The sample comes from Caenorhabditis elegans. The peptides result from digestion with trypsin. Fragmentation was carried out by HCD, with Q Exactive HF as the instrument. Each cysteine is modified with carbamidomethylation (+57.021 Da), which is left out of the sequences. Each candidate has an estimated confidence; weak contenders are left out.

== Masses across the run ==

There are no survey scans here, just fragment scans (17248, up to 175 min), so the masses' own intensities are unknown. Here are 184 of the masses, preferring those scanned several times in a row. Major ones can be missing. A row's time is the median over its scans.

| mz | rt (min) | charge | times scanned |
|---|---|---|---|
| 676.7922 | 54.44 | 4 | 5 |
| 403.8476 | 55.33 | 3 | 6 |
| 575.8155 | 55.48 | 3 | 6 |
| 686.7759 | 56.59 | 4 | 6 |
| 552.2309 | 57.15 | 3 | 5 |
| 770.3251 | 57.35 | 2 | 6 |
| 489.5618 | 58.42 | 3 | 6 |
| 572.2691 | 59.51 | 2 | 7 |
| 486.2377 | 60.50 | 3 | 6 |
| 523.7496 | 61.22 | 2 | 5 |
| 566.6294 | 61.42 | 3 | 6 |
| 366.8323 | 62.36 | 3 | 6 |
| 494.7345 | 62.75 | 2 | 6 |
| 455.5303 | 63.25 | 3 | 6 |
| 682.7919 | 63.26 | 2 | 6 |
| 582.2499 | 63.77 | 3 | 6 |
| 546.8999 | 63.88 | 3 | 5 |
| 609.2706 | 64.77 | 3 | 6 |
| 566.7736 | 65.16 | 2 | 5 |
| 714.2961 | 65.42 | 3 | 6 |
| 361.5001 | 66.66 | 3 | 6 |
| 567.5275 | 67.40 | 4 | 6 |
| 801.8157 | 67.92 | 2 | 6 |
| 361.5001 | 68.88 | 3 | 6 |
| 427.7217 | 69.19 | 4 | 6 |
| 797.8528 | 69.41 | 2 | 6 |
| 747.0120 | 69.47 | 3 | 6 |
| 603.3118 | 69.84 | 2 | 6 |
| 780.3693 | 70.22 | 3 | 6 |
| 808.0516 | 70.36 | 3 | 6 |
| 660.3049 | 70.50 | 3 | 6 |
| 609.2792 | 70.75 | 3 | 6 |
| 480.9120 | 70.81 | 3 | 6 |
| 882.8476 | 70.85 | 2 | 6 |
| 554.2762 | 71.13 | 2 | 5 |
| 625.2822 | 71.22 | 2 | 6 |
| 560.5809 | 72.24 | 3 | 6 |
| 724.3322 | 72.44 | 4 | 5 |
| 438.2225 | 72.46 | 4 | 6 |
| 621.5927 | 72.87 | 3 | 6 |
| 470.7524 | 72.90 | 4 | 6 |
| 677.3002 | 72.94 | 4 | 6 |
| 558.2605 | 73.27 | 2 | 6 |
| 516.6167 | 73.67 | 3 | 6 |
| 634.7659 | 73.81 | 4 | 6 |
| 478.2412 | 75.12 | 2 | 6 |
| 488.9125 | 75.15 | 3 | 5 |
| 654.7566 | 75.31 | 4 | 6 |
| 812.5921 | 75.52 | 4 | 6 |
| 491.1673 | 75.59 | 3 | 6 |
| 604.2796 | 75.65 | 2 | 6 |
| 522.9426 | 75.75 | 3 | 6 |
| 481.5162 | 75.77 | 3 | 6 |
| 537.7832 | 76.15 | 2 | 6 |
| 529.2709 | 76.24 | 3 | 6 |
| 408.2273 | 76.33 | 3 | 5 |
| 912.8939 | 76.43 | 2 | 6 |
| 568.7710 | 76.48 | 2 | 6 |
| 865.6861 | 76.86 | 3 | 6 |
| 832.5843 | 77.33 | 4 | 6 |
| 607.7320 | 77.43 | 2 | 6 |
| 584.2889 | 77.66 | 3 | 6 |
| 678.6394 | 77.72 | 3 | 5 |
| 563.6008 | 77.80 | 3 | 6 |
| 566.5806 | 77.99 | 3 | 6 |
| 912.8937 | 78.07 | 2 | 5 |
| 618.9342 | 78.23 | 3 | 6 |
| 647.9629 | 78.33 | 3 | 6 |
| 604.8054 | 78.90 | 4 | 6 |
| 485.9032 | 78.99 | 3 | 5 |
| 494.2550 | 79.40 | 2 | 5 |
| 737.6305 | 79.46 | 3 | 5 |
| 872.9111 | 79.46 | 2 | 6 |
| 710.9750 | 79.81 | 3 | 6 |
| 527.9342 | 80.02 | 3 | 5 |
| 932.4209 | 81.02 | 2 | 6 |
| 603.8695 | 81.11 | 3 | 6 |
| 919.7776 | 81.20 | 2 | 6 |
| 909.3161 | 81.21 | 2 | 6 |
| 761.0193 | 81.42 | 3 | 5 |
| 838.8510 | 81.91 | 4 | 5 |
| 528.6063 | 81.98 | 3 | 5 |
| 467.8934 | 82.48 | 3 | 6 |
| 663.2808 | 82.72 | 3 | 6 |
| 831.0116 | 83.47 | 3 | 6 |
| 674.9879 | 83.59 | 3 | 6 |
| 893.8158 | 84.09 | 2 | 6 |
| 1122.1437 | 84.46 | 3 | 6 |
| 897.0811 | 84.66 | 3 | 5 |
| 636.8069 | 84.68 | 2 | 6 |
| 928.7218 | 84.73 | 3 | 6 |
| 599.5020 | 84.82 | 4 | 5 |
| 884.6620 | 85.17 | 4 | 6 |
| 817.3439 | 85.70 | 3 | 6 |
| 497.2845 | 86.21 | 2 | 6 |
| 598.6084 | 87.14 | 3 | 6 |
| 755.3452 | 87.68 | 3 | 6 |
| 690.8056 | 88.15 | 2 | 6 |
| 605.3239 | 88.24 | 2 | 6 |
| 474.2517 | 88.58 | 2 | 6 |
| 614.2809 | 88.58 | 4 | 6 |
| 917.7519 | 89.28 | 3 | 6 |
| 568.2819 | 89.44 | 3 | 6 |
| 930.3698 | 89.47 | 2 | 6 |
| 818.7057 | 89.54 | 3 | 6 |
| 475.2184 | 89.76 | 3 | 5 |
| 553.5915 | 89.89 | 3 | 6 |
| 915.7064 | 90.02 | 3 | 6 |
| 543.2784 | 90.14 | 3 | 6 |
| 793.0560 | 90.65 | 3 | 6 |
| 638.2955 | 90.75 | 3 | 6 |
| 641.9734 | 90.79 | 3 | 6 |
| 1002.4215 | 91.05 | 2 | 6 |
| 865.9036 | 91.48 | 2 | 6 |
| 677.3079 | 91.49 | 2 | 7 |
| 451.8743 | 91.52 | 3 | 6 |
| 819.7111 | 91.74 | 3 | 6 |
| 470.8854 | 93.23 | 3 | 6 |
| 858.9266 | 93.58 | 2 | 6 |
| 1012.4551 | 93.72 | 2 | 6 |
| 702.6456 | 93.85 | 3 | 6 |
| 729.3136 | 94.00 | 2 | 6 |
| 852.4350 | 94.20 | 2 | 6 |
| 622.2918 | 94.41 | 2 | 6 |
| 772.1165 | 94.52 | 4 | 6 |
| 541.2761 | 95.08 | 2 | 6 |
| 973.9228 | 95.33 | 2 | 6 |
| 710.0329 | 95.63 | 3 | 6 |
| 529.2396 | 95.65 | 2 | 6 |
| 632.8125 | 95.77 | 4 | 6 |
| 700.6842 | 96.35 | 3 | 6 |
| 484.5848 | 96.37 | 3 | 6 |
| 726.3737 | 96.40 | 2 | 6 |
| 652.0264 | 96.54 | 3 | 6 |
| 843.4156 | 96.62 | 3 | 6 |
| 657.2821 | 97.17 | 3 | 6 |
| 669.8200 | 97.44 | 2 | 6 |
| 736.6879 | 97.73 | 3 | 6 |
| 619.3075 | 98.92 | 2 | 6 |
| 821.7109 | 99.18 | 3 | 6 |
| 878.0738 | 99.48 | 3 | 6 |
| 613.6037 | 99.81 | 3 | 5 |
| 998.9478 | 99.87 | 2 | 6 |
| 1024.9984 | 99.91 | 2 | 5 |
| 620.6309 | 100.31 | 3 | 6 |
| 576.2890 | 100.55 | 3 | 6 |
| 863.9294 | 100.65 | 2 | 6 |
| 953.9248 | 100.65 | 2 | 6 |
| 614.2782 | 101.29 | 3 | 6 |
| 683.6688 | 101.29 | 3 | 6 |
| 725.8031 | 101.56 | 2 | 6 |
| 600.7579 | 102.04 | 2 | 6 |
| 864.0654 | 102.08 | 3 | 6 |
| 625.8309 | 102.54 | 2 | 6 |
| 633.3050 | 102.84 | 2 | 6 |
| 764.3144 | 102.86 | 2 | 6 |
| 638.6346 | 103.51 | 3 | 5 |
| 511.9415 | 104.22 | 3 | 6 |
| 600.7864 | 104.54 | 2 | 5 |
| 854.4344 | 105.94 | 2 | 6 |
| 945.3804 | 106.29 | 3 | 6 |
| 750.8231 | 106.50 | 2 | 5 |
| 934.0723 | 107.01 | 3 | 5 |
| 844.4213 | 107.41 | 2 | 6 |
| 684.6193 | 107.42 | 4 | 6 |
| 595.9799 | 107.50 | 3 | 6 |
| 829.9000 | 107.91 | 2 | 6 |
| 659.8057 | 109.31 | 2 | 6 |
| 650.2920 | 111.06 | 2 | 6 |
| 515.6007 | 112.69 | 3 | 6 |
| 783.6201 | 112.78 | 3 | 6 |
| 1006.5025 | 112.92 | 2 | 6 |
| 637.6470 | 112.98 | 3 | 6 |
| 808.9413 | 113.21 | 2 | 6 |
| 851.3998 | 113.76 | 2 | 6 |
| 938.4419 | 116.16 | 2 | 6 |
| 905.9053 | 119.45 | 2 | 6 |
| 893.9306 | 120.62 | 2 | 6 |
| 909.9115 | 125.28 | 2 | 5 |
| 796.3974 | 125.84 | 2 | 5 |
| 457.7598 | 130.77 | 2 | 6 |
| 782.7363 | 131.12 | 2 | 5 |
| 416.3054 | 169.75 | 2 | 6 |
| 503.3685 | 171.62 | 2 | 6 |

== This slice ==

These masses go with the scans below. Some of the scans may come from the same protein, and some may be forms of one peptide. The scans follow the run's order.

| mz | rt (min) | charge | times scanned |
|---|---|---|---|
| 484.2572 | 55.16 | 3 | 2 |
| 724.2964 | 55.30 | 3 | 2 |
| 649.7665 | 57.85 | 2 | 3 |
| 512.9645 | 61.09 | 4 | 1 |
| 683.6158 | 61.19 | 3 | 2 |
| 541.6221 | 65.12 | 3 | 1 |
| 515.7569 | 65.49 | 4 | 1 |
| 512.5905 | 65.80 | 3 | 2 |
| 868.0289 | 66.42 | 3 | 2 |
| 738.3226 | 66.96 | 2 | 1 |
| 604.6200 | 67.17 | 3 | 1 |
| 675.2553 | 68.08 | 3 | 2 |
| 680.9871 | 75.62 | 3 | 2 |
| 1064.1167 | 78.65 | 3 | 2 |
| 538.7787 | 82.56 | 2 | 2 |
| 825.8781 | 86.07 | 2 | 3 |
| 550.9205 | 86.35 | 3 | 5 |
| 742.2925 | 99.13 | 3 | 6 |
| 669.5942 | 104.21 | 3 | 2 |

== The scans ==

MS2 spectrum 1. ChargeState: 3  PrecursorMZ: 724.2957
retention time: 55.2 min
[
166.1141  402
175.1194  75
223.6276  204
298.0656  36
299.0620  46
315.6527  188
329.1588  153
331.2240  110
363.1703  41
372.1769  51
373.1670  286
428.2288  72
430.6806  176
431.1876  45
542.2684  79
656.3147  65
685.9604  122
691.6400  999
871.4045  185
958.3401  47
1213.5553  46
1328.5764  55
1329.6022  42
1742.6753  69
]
Peak assignments: y1 175.12, y2 331.22, y2^2 166.11, y3^2 223.63, y7 958.34, b3 329.16, b4 428.23, b5 542.27, b6 656.31, b7^2 372.18, b8 871.40, b11 1213.56, b12 1328.58, y5-H3PO4^2 315.65, y6-H3PO4^2 373.17, y7-H3PO4^2 430.68, b7-H2O^2 363.17, b16-H3PO4 1742.68, precursor-H3PO4^3 691.64
Candidates, best first:
- RGDVNNSQVQDDDS(ph)DDRR	99%

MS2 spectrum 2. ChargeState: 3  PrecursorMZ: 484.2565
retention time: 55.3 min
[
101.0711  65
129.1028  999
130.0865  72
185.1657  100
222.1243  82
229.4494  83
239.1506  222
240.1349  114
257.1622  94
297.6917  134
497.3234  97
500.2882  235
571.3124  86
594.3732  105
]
Peak assignments: y4 497.32, y5 594.37, y5^2 297.69, b2 257.16, y9-H3PO4^2 500.29, b2-H2O 239.15, b2-NH3 240.13, immonium Q 101.07
Candidates, best first:
- KQPPPQT(ph)PPKPR	90%

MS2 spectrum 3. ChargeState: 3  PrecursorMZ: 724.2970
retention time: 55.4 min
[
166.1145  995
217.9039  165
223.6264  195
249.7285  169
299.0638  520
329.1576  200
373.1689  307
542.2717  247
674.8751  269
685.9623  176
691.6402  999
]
Same precursor as scan 1 and at about the same time. Shared peaks include that scan's b3, b5, y2^2 and y3^2.
Peak assignments: y2^2 166.11, y3^2 223.63, b3 329.16, b5 542.27, y6-H3PO4^2 373.17, precursor-H3PO4^3 691.64
Candidates, best first:
- RGDVNNSQVQDDDS(ph)DDRR	65%
- RGDVNNS(ph)QVQDDDSDDRR	20%

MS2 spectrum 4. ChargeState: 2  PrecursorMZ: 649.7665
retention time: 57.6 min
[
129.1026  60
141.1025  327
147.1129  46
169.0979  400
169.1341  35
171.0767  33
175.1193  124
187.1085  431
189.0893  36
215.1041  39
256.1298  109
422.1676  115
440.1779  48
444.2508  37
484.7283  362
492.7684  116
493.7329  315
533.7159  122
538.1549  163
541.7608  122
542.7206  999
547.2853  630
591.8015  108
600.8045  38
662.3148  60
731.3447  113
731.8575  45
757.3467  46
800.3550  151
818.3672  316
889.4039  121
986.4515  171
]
Peak assignments: y1 175.12, y5 547.29, y6 662.31, y10^2 542.72, b2 215.10, y8-H3PO4 818.37, y9-H3PO4 889.40, y10-H3PO4 986.45, y10-H3PO4^2 493.73, y10-H2O^2 533.72, a2 187.11, int(PA-CO) 141.10, int(PA) 169.10, int(TS-H2O) 171.08, int(TS) 189.09, int(PAS) 256.13, int(PASS(ph)D) 538.15
Candidates, best first:
- DVPASS(ph)DPTSSR	65%
- DVPAS(ph)SDPTSSR	35%

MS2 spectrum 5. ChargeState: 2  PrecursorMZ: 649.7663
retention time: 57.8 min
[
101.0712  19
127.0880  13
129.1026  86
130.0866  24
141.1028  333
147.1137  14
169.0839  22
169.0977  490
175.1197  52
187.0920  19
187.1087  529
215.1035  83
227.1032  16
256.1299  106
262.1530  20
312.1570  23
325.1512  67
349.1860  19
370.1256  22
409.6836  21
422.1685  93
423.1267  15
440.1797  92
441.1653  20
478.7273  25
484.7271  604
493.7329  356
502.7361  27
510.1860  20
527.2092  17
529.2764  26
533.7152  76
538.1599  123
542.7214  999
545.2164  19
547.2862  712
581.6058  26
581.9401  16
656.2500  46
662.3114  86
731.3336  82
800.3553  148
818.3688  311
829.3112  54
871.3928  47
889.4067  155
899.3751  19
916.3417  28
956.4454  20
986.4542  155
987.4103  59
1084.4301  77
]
Peak assignments: y1 175.12, y2 262.15, y3 349.19, y5 547.29, y6 662.31, y7 829.31, y8 916.34, y10 1084.43, y10^2 542.72, b2 215.10, b3 312.16, y5-H2O 529.28, y7-H3PO4 731.33, y8-H3PO4 818.37, y8-H3PO4^2 409.68, y9-H3PO4 889.41, y10-H3PO4 986.45, y10-H3PO4^2 493.73, y10-H2O^2 533.72, a2 187.11, int(PA-CO) 141.10, int(PA) 169.10, int(PAS) 256.13, int(PASS(ph)) 423.13, int(PASS(ph)D) 538.16
Candidates, best first:
- DVPASS(ph)DPTSSR	98%

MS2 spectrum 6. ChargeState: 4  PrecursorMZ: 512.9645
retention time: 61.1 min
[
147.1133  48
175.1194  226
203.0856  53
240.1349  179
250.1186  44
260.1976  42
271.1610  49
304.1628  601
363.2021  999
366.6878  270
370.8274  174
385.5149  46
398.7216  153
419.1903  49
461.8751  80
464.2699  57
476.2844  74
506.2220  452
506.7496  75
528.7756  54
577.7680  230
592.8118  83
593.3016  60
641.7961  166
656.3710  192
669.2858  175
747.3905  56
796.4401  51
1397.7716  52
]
Peak assignments: y1 175.12, y2 304.16, y3 419.19, y4 506.22, y5 669.29, b10-H3PO4^2 577.77, b11-H3PO4^2 641.80
Candidates, best first:
- GSRHS(ph)RS(ph)PINQYSDER	40%
- GS(ph)RHSRS(ph)PINQYSDER	40%
- GS(ph)RHS(ph)RSPINQYSDER	10%

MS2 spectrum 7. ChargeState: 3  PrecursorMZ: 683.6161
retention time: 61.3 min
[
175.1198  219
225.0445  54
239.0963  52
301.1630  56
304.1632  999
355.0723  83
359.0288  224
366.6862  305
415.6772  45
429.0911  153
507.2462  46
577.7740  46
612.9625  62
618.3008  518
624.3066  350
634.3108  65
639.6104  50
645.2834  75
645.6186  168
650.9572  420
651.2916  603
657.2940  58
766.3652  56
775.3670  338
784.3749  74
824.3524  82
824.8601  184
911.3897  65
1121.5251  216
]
Peak assignments: y1 175.12, y2 304.16, y7 911.39, y9 1121.53, b3 301.16, b5-H3PO4 507.25, b7-H3PO4^2 415.68, b14-H3PO4^2 824.35, precursor-H3PO4^3 650.96, precursor-H3PO4^3 13C 651.29
Candidates, best first:
- GSRHS(ph)RS(ph)PINQYSDER	75%
- GS(ph)RHSRS(ph)PINQYSDER	15%

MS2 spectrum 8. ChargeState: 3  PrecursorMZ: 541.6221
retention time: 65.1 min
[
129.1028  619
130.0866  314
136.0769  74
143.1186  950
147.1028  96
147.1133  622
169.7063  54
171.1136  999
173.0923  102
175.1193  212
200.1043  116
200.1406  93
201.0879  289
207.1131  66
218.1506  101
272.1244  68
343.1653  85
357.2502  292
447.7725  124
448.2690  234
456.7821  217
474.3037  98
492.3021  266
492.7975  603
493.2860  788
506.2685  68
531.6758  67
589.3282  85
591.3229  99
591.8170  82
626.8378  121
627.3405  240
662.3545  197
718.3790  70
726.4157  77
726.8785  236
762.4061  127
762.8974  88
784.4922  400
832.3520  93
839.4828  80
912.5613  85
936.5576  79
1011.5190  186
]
Peak assignments: y1 147.11, y2 218.15, y4 474.30, y5 589.33, y7 839.48, y9 1011.52, y9^2 506.27, y11^2 591.32, y12^2 626.84, y13^2 662.35, y14^2 726.88, y15^2 762.41, b2 171.11, y1-H2O 129.10, y1-NH3 130.09, y2-H2O 200.14, a2 143.12, int(AE-CO) 173.09, int(QA) 200.10, int(AE) 201.09, int(AEA) 272.12, int(AEAA) 343.17
Candidates, best first:
- VAEAAGLGDHIDKQAK	99%
Probably co-isolated: VAQGEKLPLK [z=2] - y3 357.25, b7 726.42, y7 784.49, b9 936.56

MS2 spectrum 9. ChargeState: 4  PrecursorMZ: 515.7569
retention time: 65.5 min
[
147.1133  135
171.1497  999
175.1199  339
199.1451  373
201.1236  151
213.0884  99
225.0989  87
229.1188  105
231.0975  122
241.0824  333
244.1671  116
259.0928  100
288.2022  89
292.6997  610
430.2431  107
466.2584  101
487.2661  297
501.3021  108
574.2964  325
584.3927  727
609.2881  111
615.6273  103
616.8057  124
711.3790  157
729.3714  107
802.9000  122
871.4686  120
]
Peak assignments: y1 175.12, y5 584.39, y5^2 292.70, y8 871.47, y11^2 616.81, b2 199.15, y13-NH3^2 729.37, a2 171.15, int(VE-CO) 201.12, int(DP) 213.09, int(HS) 225.10, int(VE) 229.12, int(EE-CO) 231.10, int(EE-H2O) 241.08, int(EE) 259.09
Candidates, best first:
- VVEEEEIHSHGDDPALKR	90%

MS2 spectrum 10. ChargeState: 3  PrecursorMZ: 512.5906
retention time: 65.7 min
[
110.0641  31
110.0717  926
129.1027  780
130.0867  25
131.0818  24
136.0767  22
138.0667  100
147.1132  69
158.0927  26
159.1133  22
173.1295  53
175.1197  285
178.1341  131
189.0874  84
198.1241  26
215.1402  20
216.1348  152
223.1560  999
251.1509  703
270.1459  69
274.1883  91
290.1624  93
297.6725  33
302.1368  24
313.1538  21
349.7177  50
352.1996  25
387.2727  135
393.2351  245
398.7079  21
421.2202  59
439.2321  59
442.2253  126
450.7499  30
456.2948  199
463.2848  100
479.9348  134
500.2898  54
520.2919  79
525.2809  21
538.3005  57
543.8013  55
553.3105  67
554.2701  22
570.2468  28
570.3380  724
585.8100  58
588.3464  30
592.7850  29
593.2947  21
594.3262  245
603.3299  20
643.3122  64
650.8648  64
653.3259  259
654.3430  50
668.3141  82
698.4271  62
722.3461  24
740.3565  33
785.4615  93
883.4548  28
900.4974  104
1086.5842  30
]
Peak assignments: y1 175.12, y2 274.19, y3 387.27, y4 554.27, y5 668.31, y6^2 398.71, y7^2 442.23, y10^2 592.79, y11^2 643.31, b2 251.15, b3 352.20, b4 439.23, b5 538.30, b6 653.33, b7 740.36, y1-NH3 158.09, y4-H3PO4 456.29, y5-H3PO4 570.34, y6-H3PO4 698.43, y6-H3PO4^2 349.72, y7-H3PO4 785.46, y7-H3PO4^2 393.24, y8-H3PO4 900.50, y8-H3PO4^2 450.75, y9-H3PO4^2 500.29, y10-H3PO4 1086.58, y10-H3PO4^2 543.80, y11-H3PO4^2 594.33, y12-H3PO4^2 650.86, b4-H2O 421.22, b5-H2O 520.29, b7-H2O 722.35, a2 223.16, precursor-H3PO4^3 479.93, int(TS) 189.09, int(SK-H2O) 198.12, int(IT) 215.14, int(SK) 216.13, int(SVD) 302.14, immonium H 110.07
Candidates, best first:
- HITSVDSKNS(ph)LVR	99%

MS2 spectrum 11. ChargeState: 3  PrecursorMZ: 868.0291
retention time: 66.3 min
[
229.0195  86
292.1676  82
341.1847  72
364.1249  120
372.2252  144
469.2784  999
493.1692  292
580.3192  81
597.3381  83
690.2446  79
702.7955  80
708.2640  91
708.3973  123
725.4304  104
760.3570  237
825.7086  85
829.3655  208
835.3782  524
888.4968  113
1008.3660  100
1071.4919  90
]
Peak assignments: y3 372.23, y4 469.28, y5 597.34, y6 725.43, y7 888.50, b3-H3PO4 364.12, b4-H3PO4 493.17, b6-H3PO4 708.26, b9-H3PO4 1008.37, precursor-H3PO4^3 835.38, int(YK) 292.17
Candidates, best first:
- (ac)-S(ph)DHENTGENTSEYQYKQPPQK	90%

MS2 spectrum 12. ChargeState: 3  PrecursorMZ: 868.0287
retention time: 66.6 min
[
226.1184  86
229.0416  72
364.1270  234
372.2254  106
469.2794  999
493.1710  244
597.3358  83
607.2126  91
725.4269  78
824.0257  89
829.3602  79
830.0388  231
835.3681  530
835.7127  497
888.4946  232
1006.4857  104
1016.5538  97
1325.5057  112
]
Same precursor as scan 11 and at about the same time. Shared peaks include scan 11's y3, y4, y5, y6 and y7.
Peak assignments: y3 372.23, y4 469.28, y5 597.34, y6 725.43, y7 888.49, y8 1016.55, y17^2 1006.49, b3-H3PO4 364.13, b4-H3PO4 493.17, b5-H3PO4 607.21, b12-H3PO4 1325.51, precursor-H3PO4^3 835.37, int(QP) 226.12
Candidates, best first:
- (ac)-S(ph)DHENTGENTSEYQYKQPPQK	98%

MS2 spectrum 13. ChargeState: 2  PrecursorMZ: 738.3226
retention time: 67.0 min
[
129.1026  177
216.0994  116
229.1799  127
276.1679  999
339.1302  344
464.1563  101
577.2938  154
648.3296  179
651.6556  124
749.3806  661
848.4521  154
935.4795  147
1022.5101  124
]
Peak assignments: y2 276.17, y5 577.29, y6 648.33, y7 749.38, y8 848.45, y9 935.48, y10 1022.51, b2 216.10
Candidates, best first:
- QSS(ph)ASSVTASVDTR	85%
- QS(ph)SASSVTASVDTR	10%

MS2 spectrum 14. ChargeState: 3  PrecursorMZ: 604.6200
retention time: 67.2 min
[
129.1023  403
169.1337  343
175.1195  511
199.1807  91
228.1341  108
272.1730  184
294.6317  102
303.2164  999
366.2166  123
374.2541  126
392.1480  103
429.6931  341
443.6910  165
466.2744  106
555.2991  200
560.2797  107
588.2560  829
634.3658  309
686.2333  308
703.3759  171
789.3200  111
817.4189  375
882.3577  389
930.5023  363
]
Peak assignments: y1 175.12, y2 303.22, y6 703.38, y7 817.42, y8 930.50, b5 686.23, b6^2 392.15, b7 882.36, y10-NH3^2 555.30, b5-H3PO4 588.26, b5-H3PO4^2 294.63, int(LN) 228.13
Candidates, best first:
- RSM(ox)S(ph)QPVLNVEGDKR	55%
- RS(ph)M(ox)SQPVLNVEGDKR	40%

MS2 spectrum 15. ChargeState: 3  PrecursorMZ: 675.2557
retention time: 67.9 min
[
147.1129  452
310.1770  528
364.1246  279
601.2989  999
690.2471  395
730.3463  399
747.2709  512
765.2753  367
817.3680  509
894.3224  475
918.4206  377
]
Peak assignments: y1 147.11, y2 310.18, y4 601.30, y5 730.35, y6 817.37, y7 918.42, b3-H3PO4 364.12, b7-H3PO4 765.28, b8-H3PO4 894.32
Candidates, best first:
- (ac)-S(ph)DHENTGENTSEYQYK	95%

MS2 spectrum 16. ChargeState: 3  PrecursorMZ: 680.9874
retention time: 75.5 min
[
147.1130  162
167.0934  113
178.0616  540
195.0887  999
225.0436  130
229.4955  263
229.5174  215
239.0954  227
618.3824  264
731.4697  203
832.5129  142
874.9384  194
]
Peak assignments: y1 147.11, y6 618.38, y7 731.47, y8 832.51, b2 195.09, y17-H3PO4^2 874.94, a2 167.09
Candidates, best first:
- GHSEEGDKS(ph)TTTLSTIAVK	40%
- GHS(ph)EEGDKSTTTLSTIAVK	25%
- GHSEEGDKST(ph)TTLSTIAVK	15%
- GHSEEGDKSTT(ph)TLSTIAVK	5%

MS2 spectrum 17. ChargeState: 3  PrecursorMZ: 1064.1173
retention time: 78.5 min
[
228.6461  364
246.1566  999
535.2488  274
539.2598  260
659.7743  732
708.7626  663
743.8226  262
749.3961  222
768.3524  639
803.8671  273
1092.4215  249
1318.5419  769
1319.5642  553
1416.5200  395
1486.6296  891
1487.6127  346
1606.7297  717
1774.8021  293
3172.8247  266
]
Peak assignments: y2 246.16, y5 535.25, y12 1416.52, y12^2 708.76, b5 539.26, b7 749.40, b14^2 768.35, b15 1606.73, b15^2 803.87, y12-H3PO4 1318.54, y12-H3PO4^2 659.77, y14-H3PO4 1486.63, y14-H3PO4^2 743.82
Candidates, best first:
- HKDGTPIQDGEEIDAPAPES(ph)TEEESSDAR	50%
- HKDGTPIQDGEEIDAPAPEST(ph)EEESSDAR	35%
- other	15%

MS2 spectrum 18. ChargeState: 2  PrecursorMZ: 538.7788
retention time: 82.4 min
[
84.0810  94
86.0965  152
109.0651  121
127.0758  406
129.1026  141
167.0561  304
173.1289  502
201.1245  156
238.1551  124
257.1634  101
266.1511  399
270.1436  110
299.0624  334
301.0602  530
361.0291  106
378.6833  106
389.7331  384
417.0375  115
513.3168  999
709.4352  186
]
Peak assignments: y4 513.32, y4^2 257.16, y6 709.44, b2 201.12, y7-H3PO4^2 389.73, b3-H3PO4 270.14, a2 173.13, immonium L/I 86.10
Candidates, best first:
- SIS(ph)PVPQIR	90%

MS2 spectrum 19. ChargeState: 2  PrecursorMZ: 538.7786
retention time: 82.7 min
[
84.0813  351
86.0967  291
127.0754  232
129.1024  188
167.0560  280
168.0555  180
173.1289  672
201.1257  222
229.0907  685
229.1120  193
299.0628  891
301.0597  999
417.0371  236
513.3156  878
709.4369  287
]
Same precursor as scan 18 and at about the same time. The peaks in common include scan 18's b2, y4 and y6.
Peak assignments: y4 513.32, y6 709.44, b2 201.13, a2 173.13, immonium L/I 86.10
Candidates, best first:
- SIS(ph)PVPQIR	75%
- S(ph)ISPVPQIR	15%

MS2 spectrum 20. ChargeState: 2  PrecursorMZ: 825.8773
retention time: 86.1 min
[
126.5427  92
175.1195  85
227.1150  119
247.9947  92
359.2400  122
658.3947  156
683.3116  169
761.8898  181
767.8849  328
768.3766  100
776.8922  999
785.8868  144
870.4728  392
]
Peak assignments: y1 175.12, y3 359.24, y6 658.39, y8 870.47, b2-NH3 227.12, b7-H3PO4 683.31, precursor-H3PO4^2 776.89
Candidates, best first:
- SRPDASS(ph)PDLADLAR	85%
- other	15%

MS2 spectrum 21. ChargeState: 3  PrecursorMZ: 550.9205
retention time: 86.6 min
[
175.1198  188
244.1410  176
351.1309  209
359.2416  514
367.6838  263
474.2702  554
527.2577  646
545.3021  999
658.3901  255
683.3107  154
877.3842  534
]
The same neutral mass as scan 20, in a different charge state. The peaks in common include that scan's y1, y3 and y6.
Peak assignments: y1 175.12, y3 359.24, y4 474.27, y5 545.30, y6 658.39, b2 244.14, b5 527.26, b7-H3PO4 683.31
Candidates, best first:
- SRPDASS(ph)PDLADLAR	75%
- SRPDAS(ph)SPDLADLAR	25%

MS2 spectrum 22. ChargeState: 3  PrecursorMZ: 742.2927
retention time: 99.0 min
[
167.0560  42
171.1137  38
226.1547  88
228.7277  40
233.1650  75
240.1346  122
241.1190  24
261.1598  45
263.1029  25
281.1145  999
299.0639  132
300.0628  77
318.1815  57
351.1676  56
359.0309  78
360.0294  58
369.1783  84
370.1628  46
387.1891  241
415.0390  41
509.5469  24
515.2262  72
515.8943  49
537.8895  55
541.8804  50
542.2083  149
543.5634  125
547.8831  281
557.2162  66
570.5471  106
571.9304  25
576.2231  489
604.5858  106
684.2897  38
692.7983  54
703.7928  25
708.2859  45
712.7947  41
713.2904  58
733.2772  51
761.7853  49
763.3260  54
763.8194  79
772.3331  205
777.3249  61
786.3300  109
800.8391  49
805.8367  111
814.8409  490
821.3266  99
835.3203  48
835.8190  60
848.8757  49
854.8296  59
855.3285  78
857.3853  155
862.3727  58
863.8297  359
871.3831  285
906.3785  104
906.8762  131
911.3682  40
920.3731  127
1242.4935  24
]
Peak assignments: none
Candidates, best first: no peptide assigned

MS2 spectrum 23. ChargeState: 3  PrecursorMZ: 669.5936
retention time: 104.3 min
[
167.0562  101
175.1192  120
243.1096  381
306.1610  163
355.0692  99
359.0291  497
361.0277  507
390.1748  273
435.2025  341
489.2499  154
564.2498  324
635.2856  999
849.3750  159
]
Peak assignments: y1 175.12, y2 306.16, y3 435.20, y4 564.25, y5 635.29, y7 849.38, b2 243.11, b3 390.17, b4 489.25
Candidates, best first:
- NQFVES(ph)DEEDVAEEMR	99%

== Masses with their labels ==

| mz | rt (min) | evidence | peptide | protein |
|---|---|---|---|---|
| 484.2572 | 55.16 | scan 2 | KQPPPQT(ph)PPKPR | Ig-like domain-containing protein (Q19663) |
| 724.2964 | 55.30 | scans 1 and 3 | RGDVNNSQVQDDDS(ph)DDRR | casc-3 |
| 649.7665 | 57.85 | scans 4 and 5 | DVPASS(ph)DPTSSR | abts-1 |
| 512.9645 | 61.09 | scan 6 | GSRHS(ph)RS(ph)PINQYSDER (site uncertain) | SET domain-containing protein (K8ESC8) |
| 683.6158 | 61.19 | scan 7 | GSRHS(ph)RS(ph)PINQYSDER (site uncertain) | SET domain-containing protein (K8ESC8) |
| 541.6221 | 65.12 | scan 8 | VAEAAGLGDHIDKQAK | icd-2 |
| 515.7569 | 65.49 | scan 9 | VVEEEEIHSHGDDPALKR | abts-1 |
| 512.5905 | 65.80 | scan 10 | HITSVDSKNS(ph)LVR | abts-1 |
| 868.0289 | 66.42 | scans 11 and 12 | (ac)-S(ph)DHENTGENTSEYQYKQPPQK | rhi-1 |
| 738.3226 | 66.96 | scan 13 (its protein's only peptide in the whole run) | QSS(ph)ASSVTASVDTR (site uncertain) | Protein SZT2 (O62263) (rests on one peptide) |
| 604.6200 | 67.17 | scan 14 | RSM(ox)S(ph)QPVLNVEGDKR (site uncertain) | spd-5 |
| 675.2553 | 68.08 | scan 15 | (ac)-S(ph)DHENTGENTSEYQYK | rhi-1 |
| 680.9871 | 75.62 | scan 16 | GHSEEGDKS(ph)TTTLSTIAVK (site uncertain) | Ig-like domain-containing protein (Q19663) |
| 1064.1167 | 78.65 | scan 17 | HKDGTPIQDGEEIDAPAPES(ph)TEEESSDAR (site uncertain) | casc-3 |
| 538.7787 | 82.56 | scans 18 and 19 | SIS(ph)PVPQIR | Ig-like domain-containing protein (Q19663) |
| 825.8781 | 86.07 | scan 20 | SRPDASS(ph)PDLADLAR | rsd-6 |
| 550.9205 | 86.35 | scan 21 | SRPDASS(ph)PDLADLAR (site uncertain) | rsd-6 |
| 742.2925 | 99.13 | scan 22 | unknown | - |
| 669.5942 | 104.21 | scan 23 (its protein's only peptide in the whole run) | NQFVES(ph)DEEDVAEEMR | UBA domain-containing protein (G5EG81) (rests on one peptide) |

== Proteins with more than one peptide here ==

- Scans 1, 3 and 17: 2 peptides of Protein CASC3 (casc-3, G5EDE4). These scans cover residues 107-124 and 163-191 of its 584 residues.
- Scans 2, 16, 18 and 19: 3 peptides of Ig-like domain-containing protein (CELE_F21C10.7, Q19663). These scans cover residues 19-37, 1370-1381 and 1555-1563 of its 2588 residues.
- Scans 4, 5, 9 and 10: 3 peptides of Anion exchange protein (abts-1, B3WFV9). These scans cover residues 476-493 and 1138-1162 of its 1215 residues.
- Scans 11, 12 and 15: 2 peptides of Probable rho GDP-dissociation inhibitor (rhi-1, Q20496). These scans cover residues 2-22 of its 191 residues.